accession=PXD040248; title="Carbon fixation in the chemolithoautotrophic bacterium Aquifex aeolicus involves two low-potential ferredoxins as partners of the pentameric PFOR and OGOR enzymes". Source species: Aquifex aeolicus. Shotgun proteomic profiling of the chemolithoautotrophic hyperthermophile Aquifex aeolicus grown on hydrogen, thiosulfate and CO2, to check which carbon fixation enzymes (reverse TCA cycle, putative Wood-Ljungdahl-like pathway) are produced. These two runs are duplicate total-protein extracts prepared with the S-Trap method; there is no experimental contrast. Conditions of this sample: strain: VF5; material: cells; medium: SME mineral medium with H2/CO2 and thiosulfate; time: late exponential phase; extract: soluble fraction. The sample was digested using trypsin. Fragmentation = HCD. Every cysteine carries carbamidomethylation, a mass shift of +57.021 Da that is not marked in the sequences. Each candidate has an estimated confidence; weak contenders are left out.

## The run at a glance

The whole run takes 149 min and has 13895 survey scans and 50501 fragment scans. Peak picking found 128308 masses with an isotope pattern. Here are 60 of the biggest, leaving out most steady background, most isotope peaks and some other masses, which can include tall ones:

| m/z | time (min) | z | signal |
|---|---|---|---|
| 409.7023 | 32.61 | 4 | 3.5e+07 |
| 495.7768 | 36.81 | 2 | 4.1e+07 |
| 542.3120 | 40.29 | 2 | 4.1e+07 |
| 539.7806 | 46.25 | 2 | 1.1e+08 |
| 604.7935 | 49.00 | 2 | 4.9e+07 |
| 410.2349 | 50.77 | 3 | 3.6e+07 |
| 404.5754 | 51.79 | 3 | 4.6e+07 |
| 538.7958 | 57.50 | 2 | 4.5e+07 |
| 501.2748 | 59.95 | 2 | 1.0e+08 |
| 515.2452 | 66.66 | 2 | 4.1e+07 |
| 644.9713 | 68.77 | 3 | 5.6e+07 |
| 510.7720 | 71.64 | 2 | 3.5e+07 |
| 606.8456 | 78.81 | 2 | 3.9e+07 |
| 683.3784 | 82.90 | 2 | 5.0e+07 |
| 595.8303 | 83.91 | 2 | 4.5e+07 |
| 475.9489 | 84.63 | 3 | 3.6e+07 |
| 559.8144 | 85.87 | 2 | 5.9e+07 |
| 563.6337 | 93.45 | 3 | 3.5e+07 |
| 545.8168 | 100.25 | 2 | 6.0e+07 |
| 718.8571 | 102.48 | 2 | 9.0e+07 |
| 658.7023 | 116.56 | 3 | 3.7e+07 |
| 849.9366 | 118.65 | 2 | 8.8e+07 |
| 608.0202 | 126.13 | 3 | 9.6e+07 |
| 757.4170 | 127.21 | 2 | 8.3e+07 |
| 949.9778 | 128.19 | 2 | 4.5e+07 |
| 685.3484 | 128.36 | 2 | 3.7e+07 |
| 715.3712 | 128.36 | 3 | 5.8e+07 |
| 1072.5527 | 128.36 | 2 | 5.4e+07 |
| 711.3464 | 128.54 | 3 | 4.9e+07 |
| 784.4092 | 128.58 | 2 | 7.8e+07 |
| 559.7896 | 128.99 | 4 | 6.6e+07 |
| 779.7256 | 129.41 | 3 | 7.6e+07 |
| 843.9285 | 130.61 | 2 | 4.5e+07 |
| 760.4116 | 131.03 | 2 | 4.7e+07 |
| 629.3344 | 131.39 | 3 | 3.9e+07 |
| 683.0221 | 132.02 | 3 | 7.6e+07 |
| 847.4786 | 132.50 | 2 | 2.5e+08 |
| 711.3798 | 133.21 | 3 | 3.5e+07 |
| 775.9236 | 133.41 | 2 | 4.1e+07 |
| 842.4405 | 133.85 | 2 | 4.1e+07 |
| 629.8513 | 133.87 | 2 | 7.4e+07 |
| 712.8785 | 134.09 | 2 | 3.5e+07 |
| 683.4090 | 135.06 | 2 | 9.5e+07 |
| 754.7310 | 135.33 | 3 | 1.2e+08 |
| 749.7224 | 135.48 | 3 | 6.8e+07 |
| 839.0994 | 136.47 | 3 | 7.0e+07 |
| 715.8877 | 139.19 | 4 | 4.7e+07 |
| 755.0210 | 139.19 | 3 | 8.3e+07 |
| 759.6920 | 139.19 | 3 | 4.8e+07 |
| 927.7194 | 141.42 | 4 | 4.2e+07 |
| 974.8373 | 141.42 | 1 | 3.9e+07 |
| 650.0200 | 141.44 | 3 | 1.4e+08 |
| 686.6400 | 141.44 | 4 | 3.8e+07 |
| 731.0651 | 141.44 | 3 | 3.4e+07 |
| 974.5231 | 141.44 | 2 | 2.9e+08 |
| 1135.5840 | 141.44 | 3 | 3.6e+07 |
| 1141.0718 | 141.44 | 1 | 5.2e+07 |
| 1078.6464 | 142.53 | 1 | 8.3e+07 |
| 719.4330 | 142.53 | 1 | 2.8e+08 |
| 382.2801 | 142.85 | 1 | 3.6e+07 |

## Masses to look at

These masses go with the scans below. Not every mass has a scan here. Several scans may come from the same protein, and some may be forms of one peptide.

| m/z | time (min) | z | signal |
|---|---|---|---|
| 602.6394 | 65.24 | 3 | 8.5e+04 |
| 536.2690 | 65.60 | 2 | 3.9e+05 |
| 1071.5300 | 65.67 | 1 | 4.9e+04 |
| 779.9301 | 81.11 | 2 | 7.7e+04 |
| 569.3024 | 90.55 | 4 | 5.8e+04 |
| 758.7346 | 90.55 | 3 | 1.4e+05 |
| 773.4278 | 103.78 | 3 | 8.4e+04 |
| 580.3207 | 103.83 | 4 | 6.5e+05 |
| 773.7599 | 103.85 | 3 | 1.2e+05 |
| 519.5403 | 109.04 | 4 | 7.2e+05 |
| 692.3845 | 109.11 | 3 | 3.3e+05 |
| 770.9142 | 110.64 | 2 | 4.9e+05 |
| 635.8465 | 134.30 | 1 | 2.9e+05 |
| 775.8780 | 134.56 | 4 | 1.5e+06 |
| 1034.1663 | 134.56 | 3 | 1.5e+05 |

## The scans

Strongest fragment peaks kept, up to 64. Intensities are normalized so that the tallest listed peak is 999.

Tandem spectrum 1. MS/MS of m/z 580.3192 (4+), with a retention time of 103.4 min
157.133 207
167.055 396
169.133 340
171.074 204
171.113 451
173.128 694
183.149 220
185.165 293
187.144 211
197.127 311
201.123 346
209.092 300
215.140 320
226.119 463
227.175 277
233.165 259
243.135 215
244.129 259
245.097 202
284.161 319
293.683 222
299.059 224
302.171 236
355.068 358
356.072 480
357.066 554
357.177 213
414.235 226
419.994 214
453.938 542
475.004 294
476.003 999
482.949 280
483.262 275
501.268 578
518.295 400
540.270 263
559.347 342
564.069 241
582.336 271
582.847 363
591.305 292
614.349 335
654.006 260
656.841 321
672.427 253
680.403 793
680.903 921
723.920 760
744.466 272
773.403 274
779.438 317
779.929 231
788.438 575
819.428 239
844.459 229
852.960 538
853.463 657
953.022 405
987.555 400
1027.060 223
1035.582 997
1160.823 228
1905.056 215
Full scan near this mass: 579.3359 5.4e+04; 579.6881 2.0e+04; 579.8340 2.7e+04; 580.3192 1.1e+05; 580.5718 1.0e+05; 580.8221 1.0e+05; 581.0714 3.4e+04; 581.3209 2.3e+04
Interpreted peaks:
| m/z | ion |
|---|---|
| 559.347 | y5 |
| 672.427 | y6 |
| 1035.582 | y9 |
| 518.295 | y9^2 |
| 582.336 | y10^2 |
| 680.403 | y12^2 |
| 453.938 | y12^3 |
| 723.920 | y13^2 |
| 482.949 | y13^3 |
| 788.438 | y14^2 |
| 852.960 | y15^2 |
| 953.022 | y17^2 |
| 244.129 | b2 |
| 414.235 | b4 |
| 501.268 | b5 |
| 614.349 | b6 |
| 654.006 | b18^3 |
| 779.438 | y14-H2O^2 |
| 779.929 | y14-NH3^2 |
| 226.119 | b2-H2O |
| 169.133 | int. PV-CO |
| 171.113 | int. GI |
| 173.128 | int. IS-CO |
| 197.127 | int. PV |
| 201.123 | int. IS |
| 215.140 | int. IE-CO |
| 243.135 | int. IE |
| 284.161 | int. SPV |
| 680.903 | y12^2 13C |
| 853.463 | y15^2 13C |
Interpretation: DKGISIEESPVKPEHLAELVK
Probability correct: 0.99

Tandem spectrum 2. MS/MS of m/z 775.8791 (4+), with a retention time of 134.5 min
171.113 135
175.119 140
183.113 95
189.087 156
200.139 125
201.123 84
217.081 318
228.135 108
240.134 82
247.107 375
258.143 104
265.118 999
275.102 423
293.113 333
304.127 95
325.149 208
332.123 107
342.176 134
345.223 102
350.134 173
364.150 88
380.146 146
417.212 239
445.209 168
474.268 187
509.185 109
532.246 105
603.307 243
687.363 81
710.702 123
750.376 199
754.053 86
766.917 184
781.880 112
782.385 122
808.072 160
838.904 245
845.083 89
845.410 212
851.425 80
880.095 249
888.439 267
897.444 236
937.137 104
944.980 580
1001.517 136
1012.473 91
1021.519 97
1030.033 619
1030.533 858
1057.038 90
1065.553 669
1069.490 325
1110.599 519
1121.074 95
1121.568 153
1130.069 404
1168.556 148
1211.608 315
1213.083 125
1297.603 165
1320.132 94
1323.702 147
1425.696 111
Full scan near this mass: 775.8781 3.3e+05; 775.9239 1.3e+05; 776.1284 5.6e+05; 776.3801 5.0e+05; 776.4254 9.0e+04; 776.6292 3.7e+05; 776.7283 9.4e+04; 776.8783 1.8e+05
Interpreted peaks:
| m/z | ion |
|---|---|
| 175.119 | y1 |
| 345.223 | y3 |
| 474.268 | y4 |
| 603.307 | y5 |
| 750.376 | y6 |
| 897.444 | y7 |
| 1012.473 | y8 |
| 1069.490 | y9 |
| 1168.556 | y10 |
| 1297.603 | y11 |
| 1425.696 | y12 |
| 781.880 | y13^2 |
| 838.904 | y14^2 |
| 888.439 | y15^2 |
| 944.980 | y16^2 |
| 1001.517 | y17^2 |
| 1030.033 | y18^2 |
| 1065.553 | y19^2 |
| 710.702 | y19^3 |
| 1130.069 | y20^2 |
| 1211.608 | y21^2 |
| 808.072 | y21^3 |
| 880.095 | y23^3 |
| 293.113 | b2 |
| 350.134 | b3 |
| 1021.519 | y18-NH3^2 |
| 1057.038 | y19-NH3^2 |
| 1121.074 | y20-H2O^2 |
| 1121.568 | y20-NH3^2 |
| 275.102 | b2-H2O |
| 332.123 | b3-H2O |
| 445.209 | b4-H2O |
| 265.118 | a2 |
| 171.113 | int. GL |
| 183.113 | int. LS-H2O |
| 189.087 | int. SE-CO |
| 201.123 | int. LS |
| 217.081 | int. SE |
| 240.134 | int. KE-H2O |
| 258.143 | int. KE |
| 364.150 | int. YEA |
| 380.146 | int. SEY |
| 509.185 | int. SEYE |
| 782.385 | y13^2 13C |
| 1030.533 | y18^2 13C |
Interpretation: EYGLSEYEAGILVNHKEVGDFFEEAVR
Probability correct: 0.99

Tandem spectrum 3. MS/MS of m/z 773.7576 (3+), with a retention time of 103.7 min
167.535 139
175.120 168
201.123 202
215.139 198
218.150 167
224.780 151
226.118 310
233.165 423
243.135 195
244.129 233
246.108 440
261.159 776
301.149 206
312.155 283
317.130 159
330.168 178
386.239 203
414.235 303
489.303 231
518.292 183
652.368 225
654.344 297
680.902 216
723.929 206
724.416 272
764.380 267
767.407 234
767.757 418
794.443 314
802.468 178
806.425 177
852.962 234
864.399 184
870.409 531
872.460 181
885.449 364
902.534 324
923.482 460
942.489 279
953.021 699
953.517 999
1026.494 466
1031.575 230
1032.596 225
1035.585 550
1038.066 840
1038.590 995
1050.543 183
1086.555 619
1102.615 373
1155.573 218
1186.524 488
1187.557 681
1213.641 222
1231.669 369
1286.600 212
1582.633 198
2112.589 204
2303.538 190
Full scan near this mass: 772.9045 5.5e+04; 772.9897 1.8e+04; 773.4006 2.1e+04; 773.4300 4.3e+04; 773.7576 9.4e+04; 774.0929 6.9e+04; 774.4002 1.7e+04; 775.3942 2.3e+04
Interpreted peaks:
| m/z | ion |
|---|---|
| 1035.585 | y9 |
| 518.292 | y9^2 |
| 723.929 | y13^2 |
| 852.962 | y15^2 |
| 953.021 | y17^2 |
| 1038.066 | y19^2 |
| 244.129 | b2 |
| 301.149 | b3 |
| 414.235 | b4 |
| 1155.573 | b11 |
| 226.118 | b2-H2O |
| 386.239 | a4 |
| 767.407 | p-H2O^3 |
| 767.757 | p-NH3^3 |
| 312.155 | int. SIE-H2O |
| 330.168 | int. SIE |
| 953.517 | y17^2 13C |
Interpretation: DKGISIEESPVKPEHLAELVK isolated at M+1
Probability correct: 0.85

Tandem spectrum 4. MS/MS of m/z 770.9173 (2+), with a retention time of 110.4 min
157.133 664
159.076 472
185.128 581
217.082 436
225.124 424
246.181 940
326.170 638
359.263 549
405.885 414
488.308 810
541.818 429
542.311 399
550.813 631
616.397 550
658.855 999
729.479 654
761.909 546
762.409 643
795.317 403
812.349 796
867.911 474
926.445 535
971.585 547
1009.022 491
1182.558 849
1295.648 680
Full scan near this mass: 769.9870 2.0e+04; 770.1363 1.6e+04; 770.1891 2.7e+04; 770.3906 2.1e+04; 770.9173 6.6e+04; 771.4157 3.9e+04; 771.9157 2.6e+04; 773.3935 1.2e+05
Interpreted peaks:
| m/z | ion |
|---|---|
| 246.181 | y2 |
| 359.263 | y3 |
| 488.308 | y4 |
| 616.397 | y5 |
| 729.479 | y6 |
| 971.585 | y8 |
| 550.813 | y9^2 |
| 658.855 | y11^2 |
| 225.124 | b2 |
| 326.170 | b3 |
| 812.349 | b7 |
| 1182.558 | b10 |
| 1295.648 | b11 |
| 541.818 | y9-H2O^2 |
| 542.311 | y9-NH3^2 |
| 795.317 | b7-NH3 |
| 761.909 | p-H2O^2 |
| 762.409 | p-NH3^2 |
| 217.082 | int. TD |
Interpretation: (-17.03)-QITDENQIKELVK
Probability correct: 0.99

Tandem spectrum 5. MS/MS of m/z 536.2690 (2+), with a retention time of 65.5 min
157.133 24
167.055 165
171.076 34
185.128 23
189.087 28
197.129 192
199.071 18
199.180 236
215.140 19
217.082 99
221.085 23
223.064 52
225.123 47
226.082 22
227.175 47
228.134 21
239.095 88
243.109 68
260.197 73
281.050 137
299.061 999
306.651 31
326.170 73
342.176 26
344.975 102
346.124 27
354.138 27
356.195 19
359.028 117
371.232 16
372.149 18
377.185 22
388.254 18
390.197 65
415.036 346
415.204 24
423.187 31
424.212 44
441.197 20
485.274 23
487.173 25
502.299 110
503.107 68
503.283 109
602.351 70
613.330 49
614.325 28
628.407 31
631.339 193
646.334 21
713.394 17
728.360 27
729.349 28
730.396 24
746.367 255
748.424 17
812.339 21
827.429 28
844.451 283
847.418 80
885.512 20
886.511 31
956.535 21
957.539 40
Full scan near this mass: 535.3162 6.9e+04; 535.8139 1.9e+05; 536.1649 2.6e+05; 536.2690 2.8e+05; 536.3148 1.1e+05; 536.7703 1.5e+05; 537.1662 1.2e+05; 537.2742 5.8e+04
Relative to scan 4, this peptide measures about 469.30 Da lighter. Shared peaks include that scan's b2, b3 and b7. Moved by the same mass, divided by the ion's charge: that scan's y8 to 502.299 (y4 here), y11^2 to 424.212 (y7^2 here).
Interpreted peaks:
| m/z | ion |
|---|---|
| 260.197 | y2 |
| 388.254 | y3 |
| 502.299 | y4 |
| 631.339 | y5 |
| 746.367 | y6 |
| 847.418 | y7 |
| 424.212 | y7^2 |
| 225.123 | b2 |
| 326.170 | b3 |
| 441.197 | b4 |
| 812.339 | b7 |
| 371.232 | y3-NH3 |
| 485.274 | y4-NH3 |
| 613.330 | y5-H2O |
| 728.360 | y6-H2O |
| 415.204 | y7-H2O^2 |
| 423.187 | b4-H2O |
| 197.129 | a2 |
| 346.124 | int. TDE |
| 354.138 | int. ENQ-H2O |
| 356.195 | int. NQI |
| 372.149 | int. ENQ |
Interpretation: (-17.03)-QITDENQIK
Probability correct: 0.99

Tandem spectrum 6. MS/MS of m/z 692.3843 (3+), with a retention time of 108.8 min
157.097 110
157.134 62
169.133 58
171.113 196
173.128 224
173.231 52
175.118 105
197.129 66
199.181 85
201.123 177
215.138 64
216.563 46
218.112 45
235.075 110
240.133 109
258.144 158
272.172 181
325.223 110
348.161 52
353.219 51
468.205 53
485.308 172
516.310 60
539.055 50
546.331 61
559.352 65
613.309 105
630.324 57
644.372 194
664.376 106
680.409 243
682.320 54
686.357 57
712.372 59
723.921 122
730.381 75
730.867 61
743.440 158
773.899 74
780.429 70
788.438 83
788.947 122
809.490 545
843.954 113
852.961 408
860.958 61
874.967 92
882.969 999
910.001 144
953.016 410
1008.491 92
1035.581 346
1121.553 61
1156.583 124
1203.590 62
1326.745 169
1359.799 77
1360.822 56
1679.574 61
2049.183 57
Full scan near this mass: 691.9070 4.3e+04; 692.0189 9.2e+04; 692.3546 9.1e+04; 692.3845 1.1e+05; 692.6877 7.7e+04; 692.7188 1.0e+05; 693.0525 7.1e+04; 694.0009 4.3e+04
Compared with scan 1, this peptide measures about 243.12 Da lighter. The peaks in common include scan 1's y5, y9, y12^2, y13^2, y14^2, y15^2 and y17^2. Moved by the same mass: that scan's b4 to 171.113 (b2 here), b5 to 258.144 (b3 here).
Interpreted peaks:
| m/z | ion |
|---|---|
| 559.352 | y5 |
| 809.490 | y7 |
| 1035.581 | y9 |
| 1359.799 | y12 |
| 680.409 | y12^2 |
| 723.921 | y13^2 |
| 788.438 | y14^2 |
| 852.961 | y15^2 |
| 953.016 | y17^2 |
| 171.113 | b2 |
| 258.144 | b3 |
| 843.954 | y15-H2O^2 |
| 240.133 | b3-H2O |
| 353.219 | b4-H2O |
| 325.223 | int. PVK |
| 788.947 | y14^2 13C |
Interpretation: GISIEESPVKPEHLAELVK
Probability correct: 0.99

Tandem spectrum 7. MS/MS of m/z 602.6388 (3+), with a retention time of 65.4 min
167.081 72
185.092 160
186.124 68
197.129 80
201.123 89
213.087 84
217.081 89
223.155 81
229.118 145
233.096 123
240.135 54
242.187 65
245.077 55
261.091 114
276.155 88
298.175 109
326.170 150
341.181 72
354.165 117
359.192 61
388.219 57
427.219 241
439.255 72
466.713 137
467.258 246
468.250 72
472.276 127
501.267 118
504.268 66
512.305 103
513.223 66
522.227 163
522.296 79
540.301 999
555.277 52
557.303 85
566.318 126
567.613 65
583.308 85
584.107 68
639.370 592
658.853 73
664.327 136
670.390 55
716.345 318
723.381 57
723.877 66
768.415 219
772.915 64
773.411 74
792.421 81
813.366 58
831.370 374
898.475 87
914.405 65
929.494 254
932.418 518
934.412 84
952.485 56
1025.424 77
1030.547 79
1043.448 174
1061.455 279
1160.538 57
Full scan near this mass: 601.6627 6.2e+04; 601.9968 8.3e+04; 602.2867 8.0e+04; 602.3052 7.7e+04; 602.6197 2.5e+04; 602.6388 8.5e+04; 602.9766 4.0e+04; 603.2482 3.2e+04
Interpreted peaks:
| m/z | ion |
|---|---|
| 276.155 | y2 |
| 504.268 | y4 |
| 929.494 | y8 |
| 1030.547 | y9 |
| 658.853 | y12^2 |
| 723.381 | y13^2 |
| 772.915 | y14^2 |
| 261.091 | b2 |
| 233.096 | a2 |
| 723.877 | y13^2 13C |
| 773.411 | y14^2 13C |
Interpretation: EMVETGKTPSQIVEEK isolated at M+1
Probability correct: 0.90

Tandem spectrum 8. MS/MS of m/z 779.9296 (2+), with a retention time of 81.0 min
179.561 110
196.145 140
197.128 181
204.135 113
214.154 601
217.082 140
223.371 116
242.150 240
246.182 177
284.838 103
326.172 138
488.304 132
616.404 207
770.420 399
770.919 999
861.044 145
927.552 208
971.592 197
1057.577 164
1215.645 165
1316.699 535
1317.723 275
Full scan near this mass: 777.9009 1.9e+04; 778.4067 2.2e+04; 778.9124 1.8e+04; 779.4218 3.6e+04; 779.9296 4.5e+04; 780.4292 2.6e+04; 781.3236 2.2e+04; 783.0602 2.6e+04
Interpreted peaks:
| m/z | ion |
|---|---|
| 246.182 | y2 |
| 488.304 | y4 |
| 616.404 | y5 |
| 971.592 | y8 |
| 1215.645 | y10 |
| 1316.699 | y11 |
| 242.150 | b2 |
| 326.172 | b3-NH3 |
| 214.154 | a2 |
| 770.420 | p-H2O^2 |
| 770.919 | p-NH3^2 |
| 217.082 | int. TD |
Interpretation: QITDENQIKELVK isolated at M+1
Probability correct: 0.99

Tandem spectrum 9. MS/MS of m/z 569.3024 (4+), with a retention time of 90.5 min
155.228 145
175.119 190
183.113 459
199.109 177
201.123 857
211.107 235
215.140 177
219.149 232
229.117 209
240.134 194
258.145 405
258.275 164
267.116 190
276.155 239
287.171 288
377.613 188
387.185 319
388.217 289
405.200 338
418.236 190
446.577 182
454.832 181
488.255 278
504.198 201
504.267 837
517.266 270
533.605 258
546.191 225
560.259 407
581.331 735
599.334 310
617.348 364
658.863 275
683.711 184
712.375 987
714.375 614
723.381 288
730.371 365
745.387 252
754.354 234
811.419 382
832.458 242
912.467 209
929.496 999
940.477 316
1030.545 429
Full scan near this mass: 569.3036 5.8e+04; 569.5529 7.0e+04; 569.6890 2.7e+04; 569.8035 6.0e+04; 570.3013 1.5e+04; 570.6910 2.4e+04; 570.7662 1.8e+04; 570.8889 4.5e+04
Interpreted peaks:
| m/z | ion |
|---|---|
| 276.155 | y2 |
| 405.200 | y3 |
| 504.267 | y4 |
| 617.348 | y5 |
| 832.458 | y7 |
| 929.496 | y8 |
| 1030.545 | y9 |
| 658.863 | y12^2 |
| 723.381 | y13^2 |
| 229.117 | b2 |
| 599.334 | b5 |
| 730.371 | b6 |
| 258.145 | y2-H2O |
| 387.185 | y3-H2O |
| 912.467 | y8-NH3 |
| 714.375 | y13-H2O^2 |
| 211.107 | b2-H2O |
| 581.331 | b5-H2O |
| 712.375 | b6-H2O |
| 940.477 | b8-H2O |
| 201.123 | a2 |
| 199.109 | int. TP |
| 287.171 | int. TGK |
| 388.217 | int. TGKT |
| 488.255 | int. KEMV |
Interpretation: EVIKEMVETGKTPSQIVEEK
Probability correct: 0.99

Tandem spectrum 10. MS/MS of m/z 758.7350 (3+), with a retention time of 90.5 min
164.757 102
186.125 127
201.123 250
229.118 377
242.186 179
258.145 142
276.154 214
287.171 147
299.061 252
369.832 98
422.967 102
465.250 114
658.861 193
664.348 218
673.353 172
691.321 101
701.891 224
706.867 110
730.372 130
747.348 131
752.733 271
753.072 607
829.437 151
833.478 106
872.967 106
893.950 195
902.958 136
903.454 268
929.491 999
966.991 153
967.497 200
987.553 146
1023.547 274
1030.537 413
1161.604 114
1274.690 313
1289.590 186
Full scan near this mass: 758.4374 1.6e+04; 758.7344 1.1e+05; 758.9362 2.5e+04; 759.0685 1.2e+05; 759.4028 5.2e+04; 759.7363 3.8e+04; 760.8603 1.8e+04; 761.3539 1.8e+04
Same neutral mass as scan 9, in a different charge state and at about the same time. Shared peaks include scan 9's b2, b6, y2, y8, y9 and y12^2.
Interpreted peaks:
| m/z | ion |
|---|---|
| 276.154 | y2 |
| 929.491 | y8 |
| 465.250 | y8^2 |
| 1030.537 | y9 |
| 658.861 | y12^2 |
| 902.958 | y16^2 |
| 966.991 | y17^2 |
| 1023.547 | y18^2 |
| 229.118 | b2 |
| 730.372 | b6 |
| 829.437 | b7 |
| 673.353 | b12^2 |
| 258.145 | y2-H2O |
| 893.950 | y16-H2O^2 |
| 664.348 | b12-H2O^2 |
| 201.123 | a2 |
| 752.733 | p-H2O^3 |
| 753.072 | p-NH3^3 |
| 186.125 | int. GK |
| 242.186 | int. IK |
| 287.171 | int. TGK |
| 903.454 | y16^2 13C |
| 967.497 | y17^2 13C |
Interpretation: EVIKEMVETGKTPSQIVEEK
Probability correct: 0.90

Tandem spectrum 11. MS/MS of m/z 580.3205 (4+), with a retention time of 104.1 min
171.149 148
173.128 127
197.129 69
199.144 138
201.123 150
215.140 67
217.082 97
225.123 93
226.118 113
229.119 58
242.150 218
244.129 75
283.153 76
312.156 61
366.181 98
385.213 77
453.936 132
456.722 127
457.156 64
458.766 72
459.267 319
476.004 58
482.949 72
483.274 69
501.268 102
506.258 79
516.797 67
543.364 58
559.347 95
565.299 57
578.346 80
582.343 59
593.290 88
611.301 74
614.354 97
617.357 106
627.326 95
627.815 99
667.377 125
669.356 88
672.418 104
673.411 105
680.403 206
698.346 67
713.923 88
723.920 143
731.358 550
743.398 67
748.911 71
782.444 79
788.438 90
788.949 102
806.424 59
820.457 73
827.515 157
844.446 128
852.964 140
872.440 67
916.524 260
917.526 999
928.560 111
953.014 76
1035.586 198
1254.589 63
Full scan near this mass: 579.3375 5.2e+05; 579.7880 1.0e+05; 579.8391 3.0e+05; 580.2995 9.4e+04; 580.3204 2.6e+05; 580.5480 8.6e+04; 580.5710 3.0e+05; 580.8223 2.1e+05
The same precursor as scan 1. Recurring here: scan 1's y10^2, y12^2, y12^3, y13^2, y13^3, y14^2, y15^2 and y17^2.
Interpreted peaks:
| m/z | ion |
|---|---|
| 559.347 | y5 |
| 672.418 | y6 |
| 1035.586 | y9 |
| 582.343 | y10^2 |
| 680.403 | y12^2 |
| 453.936 | y12^3 |
| 723.920 | y13^2 |
| 482.949 | y13^3 |
| 788.438 | y14^2 |
| 852.964 | y15^2 |
| 953.014 | y17^2 |
| 244.129 | b2 |
| 501.268 | b5 |
| 614.354 | b6 |
| 743.398 | b7 |
| 872.440 | b8 |
| 844.446 | y15-NH3^2 |
| 226.118 | b2-H2O |
Interpretation: DKGISIEESPVKPEHLAELVK
Probability correct: 0.99

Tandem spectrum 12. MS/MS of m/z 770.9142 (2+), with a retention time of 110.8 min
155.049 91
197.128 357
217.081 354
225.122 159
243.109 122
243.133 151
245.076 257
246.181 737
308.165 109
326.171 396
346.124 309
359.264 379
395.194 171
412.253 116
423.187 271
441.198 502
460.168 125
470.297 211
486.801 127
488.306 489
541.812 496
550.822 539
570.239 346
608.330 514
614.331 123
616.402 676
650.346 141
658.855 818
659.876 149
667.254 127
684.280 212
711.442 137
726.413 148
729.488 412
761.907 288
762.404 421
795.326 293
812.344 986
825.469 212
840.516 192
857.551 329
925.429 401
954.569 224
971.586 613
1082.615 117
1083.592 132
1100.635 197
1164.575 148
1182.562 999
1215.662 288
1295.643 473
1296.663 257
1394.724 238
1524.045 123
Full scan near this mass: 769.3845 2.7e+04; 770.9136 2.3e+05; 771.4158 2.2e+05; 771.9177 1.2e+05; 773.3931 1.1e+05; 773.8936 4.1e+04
The same precursor as scan 4 and at about the same time. Recurring here: that scan's y2, y3, y4, y5, y6, y8, y9^2 and y11^2.
Interpreted peaks:
| m/z | ion |
|---|---|
| 246.181 | y2 |
| 359.264 | y3 |
| 488.306 | y4 |
| 616.402 | y5 |
| 729.488 | y6 |
| 857.551 | y7 |
| 971.586 | y8 |
| 1100.635 | y9 |
| 550.822 | y9^2 |
| 1215.662 | y10 |
| 608.330 | y10^2 |
| 658.855 | y11^2 |
| 225.122 | b2 |
| 326.171 | b3 |
| 441.198 | b4 |
| 570.239 | b5 |
| 684.280 | b6 |
| 812.344 | b7 |
| 925.429 | b8 |
| 1182.562 | b10 |
| 1295.643 | b11 |
| 1394.724 | b12 |
| 470.297 | y4-H2O |
| 840.516 | y7-NH3 |
| 954.569 | y8-NH3 |
| 1082.615 | y9-H2O |
| 1083.592 | y9-NH3 |
| 541.812 | y9-H2O^2 |
| 650.346 | y11-NH3^2 |
| 308.165 | b3-H2O |
| 423.187 | b4-H2O |
| 667.254 | b6-NH3 |
| 795.326 | b7-NH3 |
| 197.128 | a2 |
| 761.907 | p-H2O^2 |
| 762.404 | p-NH3^2 |
| 217.081 | int. TD |
| 243.109 | int. NQ |
| 243.133 | int. EL |
| 245.076 | int. DE |
| 346.124 | int. TDE |
| 460.168 | int. TDEN |
Interpretation: (-17.03)-QITDENQIKELVK
Probability correct: 0.99

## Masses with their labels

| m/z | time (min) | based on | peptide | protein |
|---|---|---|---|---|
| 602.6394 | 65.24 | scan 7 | EMVETGKTPSQIVEEK isolated at M+1 | gatB |
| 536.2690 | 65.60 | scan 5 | (-17.03)-QITDENQIK | gatB |
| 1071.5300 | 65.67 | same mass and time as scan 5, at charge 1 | (-17.03)-QITDENQIK | gatB |
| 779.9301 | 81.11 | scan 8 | QITDENQIKELVK isolated at M+1 | gatB |
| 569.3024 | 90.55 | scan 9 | EVIKEMVETGKTPSQIVEEK | gatB |
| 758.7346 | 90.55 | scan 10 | EVIKEMVETGKTPSQIVEEK | gatB |
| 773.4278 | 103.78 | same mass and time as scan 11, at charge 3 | DKGISIEESPVKPEHLAELVK | gatB |
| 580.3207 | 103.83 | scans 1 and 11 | DKGISIEESPVKPEHLAELVK | gatB |
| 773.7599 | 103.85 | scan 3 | DKGISIEESPVKPEHLAELVK isolated at M+1 | gatB |
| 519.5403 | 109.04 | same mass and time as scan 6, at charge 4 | GISIEESPVKPEHLAELVK | gatB |
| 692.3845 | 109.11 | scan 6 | GISIEESPVKPEHLAELVK | gatB |
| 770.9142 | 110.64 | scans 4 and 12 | (-17.03)-QITDENQIKELVK | gatB |
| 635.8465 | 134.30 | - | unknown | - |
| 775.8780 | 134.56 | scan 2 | EYGLSEYEAGILVNHKEVGDFFEEAVR | gatB |
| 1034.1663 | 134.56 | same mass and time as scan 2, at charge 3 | EYGLSEYEAGILVNHKEVGDFFEEAVR | gatB |

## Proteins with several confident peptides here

- Scans 1, 2, 3, 4, 5, 6, 7, 8, 9, 10, 11 and 12: 7 peptides of Aspartyl/glutamyl-tRNA(Asn/Gln) amidotransferase subunit B (gatB, O66766). These scans cover residues 309-335, 357-377, 391-410 and 414-426 of its 478 residues.